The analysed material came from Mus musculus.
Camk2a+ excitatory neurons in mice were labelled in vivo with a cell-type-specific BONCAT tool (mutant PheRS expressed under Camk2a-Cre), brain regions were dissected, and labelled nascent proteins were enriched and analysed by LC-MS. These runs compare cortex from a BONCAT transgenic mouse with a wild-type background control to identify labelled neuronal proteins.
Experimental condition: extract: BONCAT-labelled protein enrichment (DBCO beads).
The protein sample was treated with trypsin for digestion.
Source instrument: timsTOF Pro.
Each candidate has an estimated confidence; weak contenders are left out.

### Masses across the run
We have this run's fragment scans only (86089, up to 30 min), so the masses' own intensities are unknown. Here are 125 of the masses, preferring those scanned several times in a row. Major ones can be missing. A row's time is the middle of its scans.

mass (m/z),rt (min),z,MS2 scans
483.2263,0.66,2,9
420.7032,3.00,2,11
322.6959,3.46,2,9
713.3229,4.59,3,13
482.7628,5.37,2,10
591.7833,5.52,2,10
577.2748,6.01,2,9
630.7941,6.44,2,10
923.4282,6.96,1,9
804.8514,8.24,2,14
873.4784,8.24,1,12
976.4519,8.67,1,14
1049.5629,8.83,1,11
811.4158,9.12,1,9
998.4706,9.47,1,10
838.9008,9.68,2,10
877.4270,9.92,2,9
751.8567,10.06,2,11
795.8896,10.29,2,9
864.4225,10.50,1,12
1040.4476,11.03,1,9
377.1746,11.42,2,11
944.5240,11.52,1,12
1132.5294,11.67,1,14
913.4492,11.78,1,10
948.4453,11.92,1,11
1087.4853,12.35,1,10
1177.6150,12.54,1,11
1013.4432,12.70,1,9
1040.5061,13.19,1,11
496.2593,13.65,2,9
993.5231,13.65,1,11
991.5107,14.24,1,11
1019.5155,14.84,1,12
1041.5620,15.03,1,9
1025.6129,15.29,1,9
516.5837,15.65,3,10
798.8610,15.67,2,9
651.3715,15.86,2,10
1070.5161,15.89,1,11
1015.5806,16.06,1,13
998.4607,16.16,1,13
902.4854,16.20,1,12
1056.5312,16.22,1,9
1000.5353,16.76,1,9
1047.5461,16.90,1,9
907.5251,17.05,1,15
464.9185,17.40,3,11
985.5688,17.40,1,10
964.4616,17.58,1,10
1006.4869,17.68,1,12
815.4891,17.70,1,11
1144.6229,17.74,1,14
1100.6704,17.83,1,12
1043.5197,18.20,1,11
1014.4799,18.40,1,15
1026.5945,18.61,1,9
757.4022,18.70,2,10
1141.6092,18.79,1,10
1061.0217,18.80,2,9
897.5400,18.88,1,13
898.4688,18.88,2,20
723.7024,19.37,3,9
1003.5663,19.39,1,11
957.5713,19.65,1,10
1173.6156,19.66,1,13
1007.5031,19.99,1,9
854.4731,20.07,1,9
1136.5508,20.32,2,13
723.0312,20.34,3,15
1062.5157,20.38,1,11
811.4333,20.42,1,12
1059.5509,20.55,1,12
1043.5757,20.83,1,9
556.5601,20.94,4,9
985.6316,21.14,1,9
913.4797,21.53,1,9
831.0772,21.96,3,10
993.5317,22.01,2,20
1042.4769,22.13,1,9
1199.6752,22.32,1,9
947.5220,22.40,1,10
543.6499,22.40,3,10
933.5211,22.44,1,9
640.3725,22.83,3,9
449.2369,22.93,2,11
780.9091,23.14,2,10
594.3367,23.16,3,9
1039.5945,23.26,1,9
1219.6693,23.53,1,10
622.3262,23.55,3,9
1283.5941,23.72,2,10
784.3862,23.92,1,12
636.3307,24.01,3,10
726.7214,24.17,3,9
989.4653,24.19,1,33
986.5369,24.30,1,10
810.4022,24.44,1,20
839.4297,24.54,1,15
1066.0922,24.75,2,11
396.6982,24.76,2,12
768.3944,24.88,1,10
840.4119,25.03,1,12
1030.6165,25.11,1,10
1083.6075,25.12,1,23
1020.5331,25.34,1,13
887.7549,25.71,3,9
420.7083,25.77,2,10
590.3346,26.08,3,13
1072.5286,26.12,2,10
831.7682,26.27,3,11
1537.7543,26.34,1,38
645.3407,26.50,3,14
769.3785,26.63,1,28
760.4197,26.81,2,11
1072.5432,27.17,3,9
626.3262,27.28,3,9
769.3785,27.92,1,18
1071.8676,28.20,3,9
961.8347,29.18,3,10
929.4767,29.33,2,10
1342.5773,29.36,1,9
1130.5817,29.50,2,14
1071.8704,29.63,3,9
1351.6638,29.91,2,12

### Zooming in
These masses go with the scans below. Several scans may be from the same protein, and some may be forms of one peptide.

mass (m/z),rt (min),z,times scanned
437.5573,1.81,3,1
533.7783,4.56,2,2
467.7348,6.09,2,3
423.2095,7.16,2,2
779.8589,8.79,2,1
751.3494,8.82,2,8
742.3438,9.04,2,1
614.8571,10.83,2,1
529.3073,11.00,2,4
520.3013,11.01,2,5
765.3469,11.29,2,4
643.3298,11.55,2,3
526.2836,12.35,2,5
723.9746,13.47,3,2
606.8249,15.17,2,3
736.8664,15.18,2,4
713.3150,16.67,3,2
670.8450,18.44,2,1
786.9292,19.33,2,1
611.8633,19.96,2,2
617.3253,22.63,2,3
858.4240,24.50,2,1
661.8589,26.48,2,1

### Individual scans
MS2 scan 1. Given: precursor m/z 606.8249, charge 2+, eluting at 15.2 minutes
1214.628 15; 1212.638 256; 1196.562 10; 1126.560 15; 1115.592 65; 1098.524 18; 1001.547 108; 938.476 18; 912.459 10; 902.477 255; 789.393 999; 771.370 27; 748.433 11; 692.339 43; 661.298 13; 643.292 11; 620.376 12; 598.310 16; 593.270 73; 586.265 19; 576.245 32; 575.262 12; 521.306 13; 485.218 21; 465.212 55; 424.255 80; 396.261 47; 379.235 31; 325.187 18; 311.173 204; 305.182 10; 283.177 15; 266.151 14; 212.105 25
Leading candidate: PNVLPVQC[+57.0215]TGK 99%
Identified fragments:
* 305.182 = y(3)
* 465.212 = y(4)
* 593.270 = y(5)
* 692.339 = y(6)
* 789.393 = y(7)
* 902.477 = y(8)
* 1001.547 = y(9)
* 1115.592 = y(10)
* 212.105 = b(2)
* 311.173 = b(3)
* 424.255 = b(4)
* 521.306 = b(5)
* 620.376 = b(6)
* 748.433 = b(7)
* 575.262 = y(5)-H2O
* 576.245 = y(5)-NH3
* 283.177 = a(3)
* 396.261 = a(4)
* 598.310 = precursor-NH3++
* 1212.638 = precursor
* 325.187 = internal-PVQ
* 485.218 = internal-PVQC[+57.0215]
* 586.265 = internal-PVQC[+57.0215]T

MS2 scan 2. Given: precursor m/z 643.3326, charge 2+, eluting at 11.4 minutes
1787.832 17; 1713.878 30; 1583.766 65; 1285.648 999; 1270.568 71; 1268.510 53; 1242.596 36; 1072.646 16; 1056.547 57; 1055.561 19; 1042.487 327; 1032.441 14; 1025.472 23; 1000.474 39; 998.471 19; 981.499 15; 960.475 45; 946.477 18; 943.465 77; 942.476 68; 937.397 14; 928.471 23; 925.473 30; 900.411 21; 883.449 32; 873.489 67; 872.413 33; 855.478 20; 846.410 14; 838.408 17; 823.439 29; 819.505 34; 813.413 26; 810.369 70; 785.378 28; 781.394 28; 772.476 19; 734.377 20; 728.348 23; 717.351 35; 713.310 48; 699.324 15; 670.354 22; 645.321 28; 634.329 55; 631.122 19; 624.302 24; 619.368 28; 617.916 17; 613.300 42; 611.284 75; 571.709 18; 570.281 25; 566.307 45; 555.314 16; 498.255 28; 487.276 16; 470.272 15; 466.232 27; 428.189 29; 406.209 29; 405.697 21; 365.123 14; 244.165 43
Leading candidate: TEISFRPND[-18.0106]PK 75%; else T[-18.0106]EISFRPNDPK 5%
Positional isomers that this scan does not fully resolve.
Identified fragments (first sequence):
* 244.165 = y(2)
* 942.476 = y(8)
* 1055.561 = y(9)
* 734.377 = b(6)
* 1042.487 = b(9)
* 570.281 = b(10)++
* 838.408 = y(7)-NH3
* 717.351 = b(6)-NH3
* 813.413 = b(7)-H2O
* 1025.472 = b(9)-NH3
* 634.329 = precursor-H2O++
* 1285.648 = precursor

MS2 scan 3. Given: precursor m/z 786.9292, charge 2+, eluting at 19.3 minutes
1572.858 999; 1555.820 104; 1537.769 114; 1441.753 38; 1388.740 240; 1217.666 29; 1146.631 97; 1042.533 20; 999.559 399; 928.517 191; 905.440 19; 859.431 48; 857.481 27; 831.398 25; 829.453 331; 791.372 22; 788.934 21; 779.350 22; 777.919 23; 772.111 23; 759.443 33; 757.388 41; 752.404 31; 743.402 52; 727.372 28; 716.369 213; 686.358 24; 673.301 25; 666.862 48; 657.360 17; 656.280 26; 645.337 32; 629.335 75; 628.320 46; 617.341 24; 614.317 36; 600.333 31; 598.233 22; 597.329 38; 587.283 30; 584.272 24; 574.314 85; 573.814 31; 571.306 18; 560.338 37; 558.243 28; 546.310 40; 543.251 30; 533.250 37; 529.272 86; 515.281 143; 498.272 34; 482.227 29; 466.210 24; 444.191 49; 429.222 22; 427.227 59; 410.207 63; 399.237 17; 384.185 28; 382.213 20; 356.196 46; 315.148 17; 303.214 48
Leading candidate: AIGNAFAVLSNPDKR 99%
Identified fragments:
* 303.214 = y(2)
* 629.335 = y(5)
* 716.369 = y(6)
* 829.453 = y(7)
* 928.517 = y(8)
* 999.559 = y(9)
* 1146.631 = y(10)
* 573.814 = y(10)++
* 1217.666 = y(11)
* 1388.740 = y(13)
* 356.196 = b(4)
* 427.227 = b(5)
* 645.337 = b(7)
* 857.481 = b(9)
* 498.272 = y(4)-NH3
* 600.333 = y(11)-H2O++
* 657.360 = y(12)-H2O++
* 686.358 = y(13)-NH3++
* 410.207 = b(5)-NH3
* 628.320 = b(7)-NH3
* 727.372 = b(8)-NH3
* 399.237 = a(5)
* 617.341 = a(7)
* 777.919 = precursor-H2O++
* 1572.858 = precursor

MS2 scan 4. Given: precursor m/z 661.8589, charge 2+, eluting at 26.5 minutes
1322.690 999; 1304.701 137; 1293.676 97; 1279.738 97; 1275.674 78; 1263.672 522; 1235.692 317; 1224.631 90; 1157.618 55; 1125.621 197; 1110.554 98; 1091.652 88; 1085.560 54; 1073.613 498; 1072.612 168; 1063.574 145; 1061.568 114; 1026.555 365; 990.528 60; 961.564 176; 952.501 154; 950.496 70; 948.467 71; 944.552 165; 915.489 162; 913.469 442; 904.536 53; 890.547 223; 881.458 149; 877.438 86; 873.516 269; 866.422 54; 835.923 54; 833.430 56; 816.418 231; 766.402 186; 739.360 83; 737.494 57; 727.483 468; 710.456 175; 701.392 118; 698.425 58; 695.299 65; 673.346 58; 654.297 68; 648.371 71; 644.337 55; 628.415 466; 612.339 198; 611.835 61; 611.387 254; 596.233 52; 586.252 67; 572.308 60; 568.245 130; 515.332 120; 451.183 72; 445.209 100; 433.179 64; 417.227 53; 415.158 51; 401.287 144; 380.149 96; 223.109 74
Leading candidate: SYE[-18.0106]AYVLNIIR 60%; else S[-18.0106]YEAYVLNIIR 25%
Positional isomers that this scan does not fully resolve.
Identified fragments (first sequence):
* 401.287 = y(3)
* 515.332 = y(4)
* 628.415 = y(5)
* 727.483 = y(6)
* 890.547 = y(7)
* 961.564 = y(8)
* 1072.612 = y(9)
* 1235.692 = y(10)
* 433.179 = b(4)
* 596.233 = b(5)
* 695.299 = b(6)
* 611.387 = y(5)-NH3
* 710.456 = y(6)-NH3
* 873.516 = y(7)-NH3
* 944.552 = y(8)-NH3
* 415.158 = b(4)-H2O
* 223.109 = a(2)
* 445.209 = internal-E[-18.0106]AYV

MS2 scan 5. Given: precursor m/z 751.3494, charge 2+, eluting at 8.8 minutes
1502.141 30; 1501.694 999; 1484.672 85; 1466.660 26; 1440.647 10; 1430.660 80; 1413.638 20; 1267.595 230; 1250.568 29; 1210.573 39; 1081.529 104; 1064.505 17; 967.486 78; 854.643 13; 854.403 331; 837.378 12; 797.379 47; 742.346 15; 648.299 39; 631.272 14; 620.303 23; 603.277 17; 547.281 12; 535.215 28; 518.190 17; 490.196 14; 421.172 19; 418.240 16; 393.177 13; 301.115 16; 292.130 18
Leading candidate: AYGENIGYSEKDR 99%
Identified fragments:
* 418.240 = y(3)
* 547.281 = y(4)
* 797.379 = y(6)
* 854.403 = y(7)
* 967.486 = y(8)
* 1081.529 = y(9)
* 1210.573 = y(10)
* 1267.595 = y(11)
* 1430.660 = y(12)
* 292.130 = b(3)
* 421.172 = b(4)
* 535.215 = b(5)
* 648.299 = b(6)
* 837.378 = y(7)-NH3
* 1064.505 = y(9)-NH3
* 1250.568 = y(11)-NH3
* 1413.638 = y(12)-NH3
* 518.190 = b(5)-NH3
* 631.272 = b(6)-NH3
* 393.177 = a(4)
* 620.303 = a(6)
* 742.346 = precursor-H2O++
* 1501.694 = precursor
* 301.115 = internal-GEN

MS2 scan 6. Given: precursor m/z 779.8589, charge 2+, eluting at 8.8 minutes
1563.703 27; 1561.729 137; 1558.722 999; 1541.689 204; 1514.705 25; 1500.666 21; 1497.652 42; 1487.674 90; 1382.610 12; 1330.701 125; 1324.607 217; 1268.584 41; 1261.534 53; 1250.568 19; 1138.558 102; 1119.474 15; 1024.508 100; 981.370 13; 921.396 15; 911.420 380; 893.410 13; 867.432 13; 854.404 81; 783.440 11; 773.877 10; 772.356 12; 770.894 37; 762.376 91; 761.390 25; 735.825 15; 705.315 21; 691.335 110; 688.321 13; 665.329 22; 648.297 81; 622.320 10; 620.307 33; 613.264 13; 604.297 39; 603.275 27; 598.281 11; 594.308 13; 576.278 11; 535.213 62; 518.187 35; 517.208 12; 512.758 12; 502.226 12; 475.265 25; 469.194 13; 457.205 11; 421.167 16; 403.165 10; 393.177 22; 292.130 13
Against scan 5, the neutral mass is about 57.02 Da heavier. Shared peaks include scan 5's b(3), b(4), b(5) and b(6). Shifted by that mass: that scan's y(3) to 475.265, y(4) to 604.297, y(6) to 854.404, y(7) to 911.420, y(8) to 1024.508.
Leading candidate: AYGENIGYSEK[+57.0215]DR 65%; else AYGENIGYSEKD[+57.0215]R 5%
Positional isomers that this scan does not fully resolve.
Identified fragments (first sequence):
* 475.265 = y(3)
* 604.297 = y(4)
* 691.335 = y(5)
* 854.404 = y(6)
* 911.420 = y(7)
* 1024.508 = y(8)
* 512.758 = y(8)++
* 1138.558 = y(9)
* 1324.607 = y(11)
* 1487.674 = y(12)
* 292.130 = b(3)
* 421.167 = b(4)
* 535.213 = b(5)
* 648.297 = b(6)
* 705.315 = b(7)
* 893.410 = y(7)-H2O
* 1250.568 = y(10)-NH3
* 735.825 = y(12)-NH3++
* 403.165 = b(4)-H2O
* 517.208 = b(5)-H2O
* 518.187 = b(5)-NH3
* 393.177 = a(4)
* 620.307 = a(6)

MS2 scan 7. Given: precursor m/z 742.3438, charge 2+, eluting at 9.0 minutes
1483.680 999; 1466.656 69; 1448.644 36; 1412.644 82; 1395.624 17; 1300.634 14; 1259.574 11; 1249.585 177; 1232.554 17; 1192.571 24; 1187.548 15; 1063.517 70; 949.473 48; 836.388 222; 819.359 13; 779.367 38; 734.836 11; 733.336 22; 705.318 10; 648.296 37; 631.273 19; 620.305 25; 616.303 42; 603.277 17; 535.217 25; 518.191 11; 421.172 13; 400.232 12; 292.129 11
Against scan 5, this peptide measures about 18.01 Da lighter. Recurring here: scan 5's b(3), b(4), b(5) and b(6). Moved by the same mass: scan 5's y(3) to 400.232, y(6) to 779.367, y(7) to 836.388, y(8) to 949.473, y(9) to 1063.517.
Leading candidate: AYGENIGYSEKD[-18.0106]R 65%; else AYGENIGYS[-18.0106]EKDR 5%
Positional isomers that this scan does not fully resolve.
Identified fragments (first sequence):
* 400.232 = y(3)
* 616.303 = y(5)
* 779.367 = y(6)
* 836.388 = y(7)
* 949.473 = y(8)
* 1063.517 = y(9)
* 1192.571 = y(10)
* 1249.585 = y(11)
* 1412.644 = y(12)
* 292.129 = b(3)
* 421.172 = b(4)
* 535.217 = b(5)
* 648.296 = b(6)
* 705.318 = b(7)
* 819.359 = y(7)-NH3
* 1232.554 = y(11)-NH3
* 1395.624 = y(12)-NH3
* 518.191 = b(5)-NH3
* 631.273 = b(6)-NH3
* 620.305 = a(6)
* 733.336 = precursor-H2O++
* 1483.680 = precursor

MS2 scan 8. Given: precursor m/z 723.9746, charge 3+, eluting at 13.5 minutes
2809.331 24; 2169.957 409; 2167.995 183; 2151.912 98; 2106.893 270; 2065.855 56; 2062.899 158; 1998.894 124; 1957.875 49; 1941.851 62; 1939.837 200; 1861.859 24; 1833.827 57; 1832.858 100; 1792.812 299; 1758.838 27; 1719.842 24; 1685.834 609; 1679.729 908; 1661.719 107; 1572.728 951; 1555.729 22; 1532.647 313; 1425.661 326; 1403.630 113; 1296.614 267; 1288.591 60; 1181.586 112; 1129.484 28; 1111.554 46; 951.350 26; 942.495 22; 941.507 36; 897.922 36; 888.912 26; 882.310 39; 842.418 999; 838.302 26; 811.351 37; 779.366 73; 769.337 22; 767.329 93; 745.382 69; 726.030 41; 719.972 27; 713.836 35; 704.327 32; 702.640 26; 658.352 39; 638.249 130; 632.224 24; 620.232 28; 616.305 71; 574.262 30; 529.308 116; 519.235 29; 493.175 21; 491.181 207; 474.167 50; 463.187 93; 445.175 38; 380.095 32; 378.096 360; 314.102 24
Leading candidate: DDM[+15.9949]IFEDC[+57.0215]GNVP[+15.9949]SEPKER 45%
Identified fragments:
* 529.308 = y(4)
* 658.352 = y(5)
* 745.382 = y(6)
* 1288.591 = y(11)
* 1403.630 = y(12)
* 1532.647 = y(13)
* 1679.729 = y(14)
* 1792.812 = y(15)
* 1939.837 = y(16)
* 378.096 = b(3)
* 491.181 = b(4)
* 638.249 = b(5)
* 882.310 = b(7)
* 1661.719 = y(14)-H2O
* 620.232 = b(5)-H2O
* 463.187 = a(4)
* 702.640 = precursor-CH4SO+++

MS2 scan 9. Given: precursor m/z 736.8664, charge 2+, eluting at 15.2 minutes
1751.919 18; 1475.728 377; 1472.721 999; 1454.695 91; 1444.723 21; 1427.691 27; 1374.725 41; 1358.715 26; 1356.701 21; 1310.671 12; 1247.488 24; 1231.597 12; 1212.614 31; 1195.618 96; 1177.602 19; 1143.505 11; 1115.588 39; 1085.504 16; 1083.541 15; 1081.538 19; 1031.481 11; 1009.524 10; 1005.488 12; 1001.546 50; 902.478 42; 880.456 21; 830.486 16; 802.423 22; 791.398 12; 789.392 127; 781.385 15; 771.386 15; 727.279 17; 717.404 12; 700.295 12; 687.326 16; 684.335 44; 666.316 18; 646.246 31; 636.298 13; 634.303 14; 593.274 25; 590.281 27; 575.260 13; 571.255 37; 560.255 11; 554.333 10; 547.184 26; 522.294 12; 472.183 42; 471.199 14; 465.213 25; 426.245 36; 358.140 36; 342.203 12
Leading candidate: YNPN[-17.0265]VLPVQC[+57.0215]TGK 45%; else YN[-17.0265]PNVLPVQC[+57.0215]TGK 15%
Positional isomers that this scan does not fully resolve.
Identified fragments (first sequence):
* 465.213 = y(4)
* 593.274 = y(5)
* 789.392 = y(7)
* 902.478 = y(8)
* 1001.546 = y(9)
* 1195.618 = y(11)
* 472.183 = b(4)
* 571.255 = b(5)
* 684.335 = b(6)
* 781.385 = b(7)
* 880.456 = b(8)
* 575.260 = y(5)-H2O
* 771.386 = y(7)-H2O
* 1081.538 = y(10)-NH3
* 1177.602 = y(11)-H2O
* 358.140 = b(3)-NH3
* 1472.721 = precursor

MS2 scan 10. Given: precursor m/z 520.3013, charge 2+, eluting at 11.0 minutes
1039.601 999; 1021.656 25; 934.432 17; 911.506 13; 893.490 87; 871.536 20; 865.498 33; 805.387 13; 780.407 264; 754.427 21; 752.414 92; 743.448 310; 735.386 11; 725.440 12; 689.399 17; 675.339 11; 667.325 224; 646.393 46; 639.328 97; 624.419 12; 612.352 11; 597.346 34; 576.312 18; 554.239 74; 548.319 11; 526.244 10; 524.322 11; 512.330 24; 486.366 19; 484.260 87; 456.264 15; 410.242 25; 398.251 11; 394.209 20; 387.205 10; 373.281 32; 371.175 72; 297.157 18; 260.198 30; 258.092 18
Leading candidate: [-18.0106]-EGKPC[+57.0215]IIIK 70%
Identified fragments:
* 260.198 = y(2)
* 373.281 = y(3)
* 486.366 = y(4)
* 646.393 = y(5)
* 743.448 = y(6)
* 871.536 = y(7)
* 297.157 = b(3)
* 394.209 = b(4)
* 554.239 = b(5)
* 667.325 = b(6)
* 780.407 = b(7)
* 893.490 = b(8)
* 526.244 = a(5)
* 639.328 = a(6)
* 752.414 = a(7)
* 865.498 = a(8)
* 1039.601 = precursor
* 258.092 = internal-PC[+57.0215]
* 371.175 = internal-PC[+57.0215]I
* 387.205 = internal-C[+57.0215]II
* 484.260 = internal-PC[+57.0215]II
* 597.346 = internal-PC[+57.0215]III

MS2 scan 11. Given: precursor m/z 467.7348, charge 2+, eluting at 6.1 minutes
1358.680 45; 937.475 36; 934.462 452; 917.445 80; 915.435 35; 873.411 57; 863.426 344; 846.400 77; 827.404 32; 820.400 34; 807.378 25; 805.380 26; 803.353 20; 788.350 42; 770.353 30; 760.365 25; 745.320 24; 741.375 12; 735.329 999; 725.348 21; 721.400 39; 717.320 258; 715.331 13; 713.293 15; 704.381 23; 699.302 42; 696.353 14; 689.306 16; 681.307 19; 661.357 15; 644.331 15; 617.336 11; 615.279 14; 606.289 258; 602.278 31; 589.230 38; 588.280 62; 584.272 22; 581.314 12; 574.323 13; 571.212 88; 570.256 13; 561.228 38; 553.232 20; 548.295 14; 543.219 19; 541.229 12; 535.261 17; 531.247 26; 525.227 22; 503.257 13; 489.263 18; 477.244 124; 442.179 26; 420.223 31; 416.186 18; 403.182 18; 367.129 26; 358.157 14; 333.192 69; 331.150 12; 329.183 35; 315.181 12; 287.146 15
Leading candidate: AKEEGSWK 99%
Identified fragments:
* 333.192 = y(2)
* 420.223 = y(3)
* 477.244 = y(4)
* 606.289 = y(5)
* 735.329 = y(6)
* 863.426 = y(7)
* 329.183 = b(3)
* 602.278 = b(6)
* 788.350 = b(7)
* 315.181 = y(2)-H2O
* 588.280 = y(5)-H2O
* 717.320 = y(6)-H2O
* 846.400 = y(7)-NH3
* 584.272 = b(6)-H2O
* 770.353 = b(7)-H2O
* 760.365 = a(7)
* 934.462 = precursor

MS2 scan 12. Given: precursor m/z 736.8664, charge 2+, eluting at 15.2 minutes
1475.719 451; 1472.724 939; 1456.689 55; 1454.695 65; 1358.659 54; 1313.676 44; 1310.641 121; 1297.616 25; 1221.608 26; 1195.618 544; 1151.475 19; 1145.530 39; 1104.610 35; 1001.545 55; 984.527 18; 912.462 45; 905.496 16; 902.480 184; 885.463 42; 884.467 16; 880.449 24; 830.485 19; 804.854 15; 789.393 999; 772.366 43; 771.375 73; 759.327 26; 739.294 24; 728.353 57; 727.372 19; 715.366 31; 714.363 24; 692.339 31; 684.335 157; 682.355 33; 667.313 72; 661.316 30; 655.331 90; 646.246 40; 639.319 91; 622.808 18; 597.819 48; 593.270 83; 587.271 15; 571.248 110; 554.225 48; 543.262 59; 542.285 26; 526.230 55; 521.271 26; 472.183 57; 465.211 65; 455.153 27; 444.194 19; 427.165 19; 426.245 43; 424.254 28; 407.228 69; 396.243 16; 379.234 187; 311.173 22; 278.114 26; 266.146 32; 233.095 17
Against scan 1, this peptide measures about 260.08 Da heavier. The peaks in common include that scan's y(4), y(5), y(6), y(7), y(8) and y(9). Moved by the same mass: scan 1's b(2) to 472.183 (b(4) here), b(3) to 571.248 (b(5) here), b(4) to 684.335 (b(6) here), b(6) to 880.449 (b(8) here).
Leading candidate: YNPN[-17.0265]VLPVQC[+57.0215]TGK 75%
Identified fragments:
* 465.211 = y(4)
* 593.270 = y(5)
* 692.339 = y(6)
* 789.393 = y(7)
* 902.480 = y(8)
* 1001.545 = y(9)
* 1195.618 = y(11)
* 655.331 = y(12)++
* 278.114 = b(2)
* 472.183 = b(4)
* 571.248 = b(5)
* 684.335 = b(6)
* 880.449 = b(8)
* 771.375 = y(7)-H2O
* 772.366 = y(7)-NH3
* 884.467 = y(8)-H2O
* 984.527 = y(9)-NH3
* 455.153 = b(4)-NH3
* 554.225 = b(5)-NH3
* 667.313 = b(6)-NH3
* 728.353 = precursor-NH3++
* 1472.724 = precursor
* 407.228 = internal-PN[-17.0265]VL

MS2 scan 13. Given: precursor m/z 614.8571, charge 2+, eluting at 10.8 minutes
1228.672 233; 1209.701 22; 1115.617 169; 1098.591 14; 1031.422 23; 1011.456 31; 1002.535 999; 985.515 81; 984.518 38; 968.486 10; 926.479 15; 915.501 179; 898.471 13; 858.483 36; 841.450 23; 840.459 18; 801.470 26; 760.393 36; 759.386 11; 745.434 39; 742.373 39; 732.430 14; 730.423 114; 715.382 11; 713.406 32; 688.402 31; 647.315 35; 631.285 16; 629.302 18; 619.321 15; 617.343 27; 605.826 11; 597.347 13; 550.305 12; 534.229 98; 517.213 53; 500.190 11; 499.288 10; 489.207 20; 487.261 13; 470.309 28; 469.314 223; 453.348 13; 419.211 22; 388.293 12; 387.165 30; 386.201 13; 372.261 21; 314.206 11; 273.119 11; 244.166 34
Leading candidate: IISGQNFPKPK 99%
Identified fragments:
* 244.166 = y(2)
* 372.261 = y(3)
* 469.314 = y(4)
* 730.423 = y(6)
* 858.483 = y(7)
* 915.501 = y(8)
* 1002.535 = y(9)
* 1115.617 = y(10)
* 314.206 = b(3)
* 499.288 = b(5)
* 760.393 = b(7)
* 713.406 = y(6)-NH3
* 841.450 = y(7)-NH3
* 898.471 = y(8)-NH3
* 984.518 = y(9)-H2O
* 985.515 = y(9)-NH3
* 1098.591 = y(10)-NH3
* 273.119 = internal-SGQ
* 386.201 = internal-ISGQ

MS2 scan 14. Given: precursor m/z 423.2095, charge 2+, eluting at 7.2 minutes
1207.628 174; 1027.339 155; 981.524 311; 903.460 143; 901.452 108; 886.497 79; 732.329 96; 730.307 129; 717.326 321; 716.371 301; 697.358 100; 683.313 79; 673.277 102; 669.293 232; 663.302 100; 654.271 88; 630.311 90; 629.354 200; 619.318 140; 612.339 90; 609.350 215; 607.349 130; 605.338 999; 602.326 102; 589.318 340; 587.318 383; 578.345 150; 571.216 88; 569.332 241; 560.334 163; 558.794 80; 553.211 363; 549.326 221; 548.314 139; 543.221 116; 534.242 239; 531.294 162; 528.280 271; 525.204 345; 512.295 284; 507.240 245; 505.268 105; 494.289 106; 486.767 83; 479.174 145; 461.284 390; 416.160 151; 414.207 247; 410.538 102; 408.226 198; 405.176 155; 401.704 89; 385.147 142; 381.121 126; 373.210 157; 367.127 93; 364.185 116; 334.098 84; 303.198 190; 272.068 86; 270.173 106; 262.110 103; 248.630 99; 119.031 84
Leading candidate: EE[-18.0106]GSWKK 55%; else E[-18.0106]EGSWKK 35%
Positional isomers that this scan does not fully resolve.
Identified fragments (first sequence):
* 461.284 = y(3)
* 548.314 = y(4)
* 605.338 = y(5)
* 716.371 = y(6)
* 571.216 = b(5)
* 531.294 = y(4)-NH3
* 367.127 = b(4)-H2O
* 553.211 = b(5)-H2O
* 543.221 = a(5)
* 414.207 = precursor-H2O++

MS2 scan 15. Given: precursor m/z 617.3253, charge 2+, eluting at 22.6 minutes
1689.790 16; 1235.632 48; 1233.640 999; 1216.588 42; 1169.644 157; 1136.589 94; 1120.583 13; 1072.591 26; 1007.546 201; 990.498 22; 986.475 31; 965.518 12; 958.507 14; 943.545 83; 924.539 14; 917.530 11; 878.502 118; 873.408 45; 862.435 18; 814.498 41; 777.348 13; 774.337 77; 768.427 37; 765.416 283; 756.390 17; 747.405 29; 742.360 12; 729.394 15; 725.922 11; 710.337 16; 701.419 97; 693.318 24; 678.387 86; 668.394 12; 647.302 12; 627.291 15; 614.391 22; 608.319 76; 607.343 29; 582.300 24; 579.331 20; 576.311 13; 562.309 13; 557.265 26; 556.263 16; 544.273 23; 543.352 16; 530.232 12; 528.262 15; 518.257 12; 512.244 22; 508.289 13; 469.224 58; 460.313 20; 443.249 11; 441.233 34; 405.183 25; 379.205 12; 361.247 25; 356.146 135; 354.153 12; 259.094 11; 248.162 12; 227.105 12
Leading candidate: EPMDLSTVITK 50%; else PEMDLSTVITK 40%
The order of two neighbouring residues is in doubt.
Identified fragments (first sequence):
* 248.162 = y(2)
* 361.247 = y(3)
* 460.313 = y(4)
* 1007.546 = y(9)
* 227.105 = b(2)
* 774.337 = b(7)
* 873.408 = b(8)
* 543.352 = y(5)-H2O
* 608.319 = precursor-H2O++
* 1233.640 = precursor

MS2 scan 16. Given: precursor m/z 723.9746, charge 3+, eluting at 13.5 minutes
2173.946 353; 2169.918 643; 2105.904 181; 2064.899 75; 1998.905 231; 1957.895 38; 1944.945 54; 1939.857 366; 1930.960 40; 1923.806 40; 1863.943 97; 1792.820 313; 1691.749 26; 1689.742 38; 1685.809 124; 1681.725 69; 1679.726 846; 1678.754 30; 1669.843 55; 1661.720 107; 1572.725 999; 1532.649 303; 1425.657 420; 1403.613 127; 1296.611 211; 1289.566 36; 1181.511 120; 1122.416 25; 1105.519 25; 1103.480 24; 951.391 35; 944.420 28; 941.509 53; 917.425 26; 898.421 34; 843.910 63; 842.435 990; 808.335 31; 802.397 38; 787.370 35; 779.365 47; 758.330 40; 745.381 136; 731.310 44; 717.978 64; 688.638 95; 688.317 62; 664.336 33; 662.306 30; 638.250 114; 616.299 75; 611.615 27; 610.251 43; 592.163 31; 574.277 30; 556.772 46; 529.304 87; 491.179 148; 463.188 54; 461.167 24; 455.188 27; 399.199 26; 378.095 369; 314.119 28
Leading candidate: unassigned

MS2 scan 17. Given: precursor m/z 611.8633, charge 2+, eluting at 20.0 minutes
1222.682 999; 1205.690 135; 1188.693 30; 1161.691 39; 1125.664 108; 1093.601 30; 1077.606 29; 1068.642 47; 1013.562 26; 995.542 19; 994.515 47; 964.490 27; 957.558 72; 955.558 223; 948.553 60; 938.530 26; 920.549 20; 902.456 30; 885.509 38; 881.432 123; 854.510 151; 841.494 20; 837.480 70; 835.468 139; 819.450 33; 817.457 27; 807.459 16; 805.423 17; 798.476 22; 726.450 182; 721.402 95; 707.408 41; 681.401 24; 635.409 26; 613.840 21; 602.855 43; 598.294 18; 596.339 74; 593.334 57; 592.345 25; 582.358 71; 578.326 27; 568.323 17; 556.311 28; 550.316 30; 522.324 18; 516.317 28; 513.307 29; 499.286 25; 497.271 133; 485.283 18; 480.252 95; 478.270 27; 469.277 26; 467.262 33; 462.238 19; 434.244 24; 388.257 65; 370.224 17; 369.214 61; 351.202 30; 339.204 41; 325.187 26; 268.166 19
Leading candidate: PGLTQIPQIQK 99%
Identified fragments:
* 388.257 = y(3)
* 516.317 = y(4)
* 726.450 = y(6)
* 854.510 = y(7)
* 955.558 = y(8)
* 1068.642 = y(9)
* 1125.664 = y(10)
* 268.166 = b(3)
* 369.214 = b(4)
* 497.271 = b(5)
* 707.408 = b(7)
* 835.468 = b(8)
* 948.553 = b(9)
* 499.286 = y(4)-NH3
* 596.339 = y(5)-NH3
* 837.480 = y(7)-NH3
* 938.530 = y(8)-NH3
* 469.277 = y(8)-H2O++
* 351.202 = b(4)-H2O
* 592.345 = b(6)-H2O
* 593.334 = b(6)-NH3
* 817.457 = b(8)-H2O
* 602.855 = precursor-H2O++
* 339.204 = internal-QIP
* 467.262 = internal-QIPQ

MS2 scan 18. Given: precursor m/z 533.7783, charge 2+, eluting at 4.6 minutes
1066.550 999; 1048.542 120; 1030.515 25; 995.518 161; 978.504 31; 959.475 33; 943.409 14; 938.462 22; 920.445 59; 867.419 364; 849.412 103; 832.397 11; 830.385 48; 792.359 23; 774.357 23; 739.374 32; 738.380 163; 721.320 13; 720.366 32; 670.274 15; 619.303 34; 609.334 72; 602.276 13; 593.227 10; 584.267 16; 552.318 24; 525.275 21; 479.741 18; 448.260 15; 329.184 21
Against scan 11, the neutral mass is about 132.09 Da heavier. Recurring here: scan 11's b(3) and b(6). Moved by the same mass: scan 11's b(7) to 920.445 (b(8) here), y(3) to 552.318 (y(4) here), y(4) to 609.334 (y(5) here), y(5) to 738.380 (y(6) here), y(6) to 867.419 (y(7) here).
Leading candidate: AKEEGSW[+3.9949]KK 90%
Identified fragments:
* 552.318 = y(4)
* 609.334 = y(5)
* 738.380 = y(6)
* 867.419 = y(7)
* 995.518 = y(8)
* 329.184 = b(3)
* 602.276 = b(6)
* 792.359 = b(7)
* 920.445 = b(8)
* 448.260 = y(3)-NH3
* 720.366 = y(6)-H2O
* 849.412 = y(7)-H2O
* 978.504 = y(8)-NH3
* 584.267 = b(6)-H2O
* 774.357 = b(7)-H2O
* 525.275 = precursor-NH3++
* 1066.550 = precursor

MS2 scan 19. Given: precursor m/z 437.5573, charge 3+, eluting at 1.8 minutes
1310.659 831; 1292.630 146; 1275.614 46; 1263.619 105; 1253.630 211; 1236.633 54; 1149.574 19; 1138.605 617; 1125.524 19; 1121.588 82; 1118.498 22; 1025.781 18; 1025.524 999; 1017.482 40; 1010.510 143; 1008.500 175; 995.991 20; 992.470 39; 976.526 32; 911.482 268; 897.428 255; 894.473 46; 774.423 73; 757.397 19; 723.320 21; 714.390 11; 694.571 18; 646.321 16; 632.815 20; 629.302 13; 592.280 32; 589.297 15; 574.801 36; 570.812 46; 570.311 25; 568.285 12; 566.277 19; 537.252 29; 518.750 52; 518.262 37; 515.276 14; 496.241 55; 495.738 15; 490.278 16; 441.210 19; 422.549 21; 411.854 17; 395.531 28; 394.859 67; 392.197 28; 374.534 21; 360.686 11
Leading candidate: GDINHERGERK 99%
Identified fragments:
* 774.423 = y(6)
* 911.482 = y(7)
* 1025.524 = y(8)
* 1138.605 = y(9)
* 1253.630 = y(10)
* 757.397 = y(6)-NH3
* 1008.500 = y(8)-NH3
* 1121.588 = y(9)-NH3
* 1310.659 = precursor
* 537.252 = internal-NHER

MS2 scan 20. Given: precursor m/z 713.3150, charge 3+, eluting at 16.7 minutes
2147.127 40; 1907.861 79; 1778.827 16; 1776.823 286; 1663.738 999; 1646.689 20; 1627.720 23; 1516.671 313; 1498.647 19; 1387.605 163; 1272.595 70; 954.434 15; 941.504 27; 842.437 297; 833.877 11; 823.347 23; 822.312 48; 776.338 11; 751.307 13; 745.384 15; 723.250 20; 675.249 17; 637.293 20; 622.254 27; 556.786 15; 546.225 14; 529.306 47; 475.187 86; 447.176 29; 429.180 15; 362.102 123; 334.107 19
Leading candidate: DDMIFEDC[+57.0215]GNVPSEPKER 99%
Identified fragments:
* 529.306 = y(4)
* 745.384 = y(6)
* 842.437 = y(7)
* 941.504 = y(8)
* 556.786 = y(10)++
* 1272.595 = y(11)
* 1516.671 = y(13)
* 1663.738 = y(14)
* 1776.823 = y(15)
* 1907.861 = y(16)
* 954.434 = y(16)++
* 362.102 = b(3)
* 475.187 = b(4)
* 622.254 = b(5)
* 1498.647 = y(13)-H2O
* 334.107 = a(3)

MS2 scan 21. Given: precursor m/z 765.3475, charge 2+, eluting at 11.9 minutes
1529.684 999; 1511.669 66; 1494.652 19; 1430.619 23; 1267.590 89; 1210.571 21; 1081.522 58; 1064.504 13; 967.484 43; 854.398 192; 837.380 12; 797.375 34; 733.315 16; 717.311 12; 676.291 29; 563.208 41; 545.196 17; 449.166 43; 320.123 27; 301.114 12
Compared with scan 5, the neutral mass is about 28.00 Da heavier. The peaks in common include scan 5's y(6), y(7), y(8), y(9), y(10) and y(11). Shifted by that mass: that scan's b(3) to 320.123, b(4) to 449.166, b(5) to 563.208, b(6) to 676.291.
Leading candidate: [+27.9949]-AYGENIGYSEKDR 85%
Identified fragments:
* 797.375 = y(6)
* 854.398 = y(7)
* 967.484 = y(8)
* 1081.522 = y(9)
* 1210.571 = y(10)
* 1267.590 = y(11)
* 320.123 = b(3)
* 449.166 = b(4)
* 563.208 = b(5)
* 676.291 = b(6)
* 733.315 = b(7)
* 837.380 = y(7)-NH3
* 1064.504 = y(9)-NH3
* 545.196 = b(5)-H2O
* 1529.684 = precursor
* 301.114 = internal-GEN

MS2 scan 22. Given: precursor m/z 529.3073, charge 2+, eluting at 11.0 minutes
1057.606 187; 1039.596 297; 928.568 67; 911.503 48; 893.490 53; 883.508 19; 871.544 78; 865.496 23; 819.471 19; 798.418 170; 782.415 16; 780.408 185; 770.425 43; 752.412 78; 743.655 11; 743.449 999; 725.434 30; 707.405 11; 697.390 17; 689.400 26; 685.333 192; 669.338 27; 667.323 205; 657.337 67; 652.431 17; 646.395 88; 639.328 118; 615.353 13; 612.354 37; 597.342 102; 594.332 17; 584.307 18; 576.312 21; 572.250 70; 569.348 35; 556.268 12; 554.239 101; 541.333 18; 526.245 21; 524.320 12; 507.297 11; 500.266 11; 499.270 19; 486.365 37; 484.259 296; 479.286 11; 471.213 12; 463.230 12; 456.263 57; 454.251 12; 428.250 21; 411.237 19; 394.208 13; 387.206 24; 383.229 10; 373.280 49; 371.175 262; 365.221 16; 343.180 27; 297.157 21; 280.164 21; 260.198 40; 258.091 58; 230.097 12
Leading candidate: EGKPC[+57.0215]IIIK 99%
Identified fragments:
* 260.198 = y(2)
* 373.280 = y(3)
* 486.365 = y(4)
* 646.395 = y(5)
* 743.449 = y(6)
* 871.544 = y(7)
* 928.568 = y(8)
* 572.250 = b(5)
* 685.333 = b(6)
* 798.418 = b(7)
* 911.503 = b(8)
* 297.157 = b(3)-H2O
* 394.208 = b(4)-H2O
* 554.239 = b(5)-H2O
* 667.323 = b(6)-H2O
* 780.408 = b(7)-H2O
* 893.490 = b(8)-H2O
* 657.337 = a(6)
* 770.425 = a(7)
* 883.508 = a(8)
* 1057.606 = precursor
* 230.097 = internal-PC[+57.0215]-CO
* 258.091 = internal-PC[+57.0215]
* 371.175 = internal-PC[+57.0215]I
* 387.206 = internal-C[+57.0215]II
* 484.259 = internal-PC[+57.0215]II
* 499.270 = internal-KPC[+57.0215]I
* 597.342 = internal-PC[+57.0215]III

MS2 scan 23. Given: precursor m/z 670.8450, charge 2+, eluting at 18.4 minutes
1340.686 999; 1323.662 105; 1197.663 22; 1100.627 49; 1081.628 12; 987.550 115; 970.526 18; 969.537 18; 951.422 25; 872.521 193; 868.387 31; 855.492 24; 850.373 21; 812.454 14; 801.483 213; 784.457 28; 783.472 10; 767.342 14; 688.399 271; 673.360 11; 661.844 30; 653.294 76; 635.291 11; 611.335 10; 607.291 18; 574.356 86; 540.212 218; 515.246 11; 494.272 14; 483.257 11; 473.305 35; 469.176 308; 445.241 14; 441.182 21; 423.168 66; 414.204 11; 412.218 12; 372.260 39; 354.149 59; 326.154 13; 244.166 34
Leading candidate: C[+39.9949]PLDALNTTKPK 75%
Identified fragments:
* 244.166 = y(2)
* 372.260 = y(3)
* 473.305 = y(4)
* 574.356 = y(5)
* 688.399 = y(6)
* 801.483 = y(7)
* 872.521 = y(8)
* 987.550 = y(9)
* 494.272 = y(9)++
* 1100.627 = y(10)
* 354.149 = b(3)
* 469.176 = b(4)
* 540.212 = b(5)
* 653.294 = b(6)
* 767.342 = b(7)
* 868.387 = b(8)
* 783.472 = y(7)-H2O
* 784.457 = y(7)-NH3
* 855.492 = y(8)-NH3
* 969.537 = y(9)-H2O
* 970.526 = y(9)-NH3
* 635.291 = b(6)-H2O
* 850.373 = b(8)-H2O
* 951.422 = b(9)-H2O
* 326.154 = a(3)
* 441.182 = a(4)
* 661.844 = precursor-H2O++
* 1340.686 = precursor
* 445.241 = internal-NTTK

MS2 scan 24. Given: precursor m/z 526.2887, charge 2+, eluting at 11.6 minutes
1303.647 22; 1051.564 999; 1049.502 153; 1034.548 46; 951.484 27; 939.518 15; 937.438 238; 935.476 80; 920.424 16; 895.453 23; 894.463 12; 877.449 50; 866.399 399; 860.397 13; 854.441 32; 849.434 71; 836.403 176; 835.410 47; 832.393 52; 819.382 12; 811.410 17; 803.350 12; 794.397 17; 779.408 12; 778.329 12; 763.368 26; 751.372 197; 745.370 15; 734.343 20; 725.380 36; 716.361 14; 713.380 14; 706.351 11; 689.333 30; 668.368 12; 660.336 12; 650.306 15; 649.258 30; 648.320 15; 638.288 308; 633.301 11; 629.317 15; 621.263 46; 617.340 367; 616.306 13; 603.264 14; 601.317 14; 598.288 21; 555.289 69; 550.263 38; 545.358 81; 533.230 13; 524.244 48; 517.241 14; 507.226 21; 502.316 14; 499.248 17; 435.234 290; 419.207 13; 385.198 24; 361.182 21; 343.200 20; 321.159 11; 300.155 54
Leading candidate: VVFRDPYR 75%
Identified fragments:
* 435.234 = y(3)
* 550.263 = y(4)
* 706.351 = y(5)
* 502.316 = b(4)
* 617.340 = b(5)
* 877.449 = b(7)
* 321.159 = y(2)-NH3
* 533.230 = y(4)-NH3
* 689.333 = y(5)-NH3
* 835.410 = y(6)-H2O
* 836.403 = y(6)-NH3
* 935.476 = y(7)-NH3
* 1051.564 = precursor
Probably co-isolated: LADINYEGR [z=2] - b(3) 300.155, y(3) 361.182, y(4) 524.244, y(5) 638.288, y(6) 751.372, b(7) 819.382, y(7) 866.399, y(8) 937.438

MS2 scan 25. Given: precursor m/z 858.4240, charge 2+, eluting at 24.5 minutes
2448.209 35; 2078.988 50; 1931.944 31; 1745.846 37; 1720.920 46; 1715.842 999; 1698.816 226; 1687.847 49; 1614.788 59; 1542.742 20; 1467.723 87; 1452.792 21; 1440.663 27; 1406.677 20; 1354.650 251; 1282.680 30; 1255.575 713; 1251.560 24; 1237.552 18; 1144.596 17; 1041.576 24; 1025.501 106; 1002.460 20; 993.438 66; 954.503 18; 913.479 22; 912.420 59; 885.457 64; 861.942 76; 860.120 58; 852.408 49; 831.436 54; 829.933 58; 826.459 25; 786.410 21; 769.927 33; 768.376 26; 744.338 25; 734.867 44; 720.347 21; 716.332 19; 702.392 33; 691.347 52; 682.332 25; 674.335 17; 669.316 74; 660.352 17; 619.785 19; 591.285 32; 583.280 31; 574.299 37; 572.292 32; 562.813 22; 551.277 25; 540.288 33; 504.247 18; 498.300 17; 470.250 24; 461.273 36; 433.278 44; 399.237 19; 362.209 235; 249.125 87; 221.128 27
Leading candidate: none found

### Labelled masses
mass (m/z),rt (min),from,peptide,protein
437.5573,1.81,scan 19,GDINHERGERK,Atp1b1
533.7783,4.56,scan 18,AKEEGSW[+3.9949]KK,Atp1b1
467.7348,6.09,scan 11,AKEEGSWK,Atp1b1
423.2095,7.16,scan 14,EE[-18.0106]GSWKK (site uncertain),Atp1b1
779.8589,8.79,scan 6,AYGENIGYSEK[+57.0215]DR (uncertain),"Atp1b1, if the peptide is right"
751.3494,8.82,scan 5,AYGENIGYSEKDR,Atp1b1
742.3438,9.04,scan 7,AYGENIGYSEKD[-18.0106]R (uncertain),"Atp1b1, if the peptide is right"
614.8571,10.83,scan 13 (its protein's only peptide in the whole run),IISGQNFPKPK,Plcl2 (or a close relative) (rests on one peptide)
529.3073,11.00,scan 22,EGKPC[+57.0215]IIIK,Atp1b1
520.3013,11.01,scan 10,[-18.0106]-EGKPC[+57.0215]IIIK (uncertain),"Atp1b1, if the peptide is right"
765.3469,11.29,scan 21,[+27.9949]-AYGENIGYSEKDR,Atp1b1
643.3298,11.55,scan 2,TEISFRPND[-18.0106]PK (site uncertain),Atp1b1
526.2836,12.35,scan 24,VVFRDPYR (uncertain),"Rpl8, if the peptide is right"
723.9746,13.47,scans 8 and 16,DDM[+15.9949]IFEDC[+57.0215]GNVP[+15.9949]SEPKER (only a guess),"Atp1b1, if the peptide is right"
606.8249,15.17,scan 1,PNVLPVQC[+57.0215]TGK,Atp1b1
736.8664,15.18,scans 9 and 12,YNPN[-17.0265]VLPVQC[+57.0215]TGK (uncertain),"Atp1b1, if the peptide is right"
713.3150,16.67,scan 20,DDMIFEDC[+57.0215]GNVPSEPKER,Atp1b1
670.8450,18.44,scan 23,C[+39.9949]PLDALNTTKPK (uncertain),"Prkaa2, if the peptide is right"
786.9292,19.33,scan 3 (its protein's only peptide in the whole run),AIGNAFAVLSNPDKR,Dnajc18 (rests on one peptide)
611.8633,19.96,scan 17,PGLTQIPQIQK,Atp1b1
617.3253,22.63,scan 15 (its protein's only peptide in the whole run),EPMDLSTVITK (uncertain),"Atad2b, if the peptide is right (rests on one peptide)"
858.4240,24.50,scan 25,unlabelled,-
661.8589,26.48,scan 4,SYE[-18.0106]AYVLNIIR (site uncertain),Atp1b1

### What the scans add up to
- Scans 1, 2, 4, 5, 11, 14, 17, 18, 19, 20, 21 and 22: 11 peptides of Sodium/potassium-transporting ATPase subunit beta-1 (Atp1b1, P14094). These scans cover residues 6-14, 75-107, 119-147, 171-179, 207-217 and 279-291 of its 304 residues. Scans 6, 7, 8, 9, 10 and 12 may belong here too.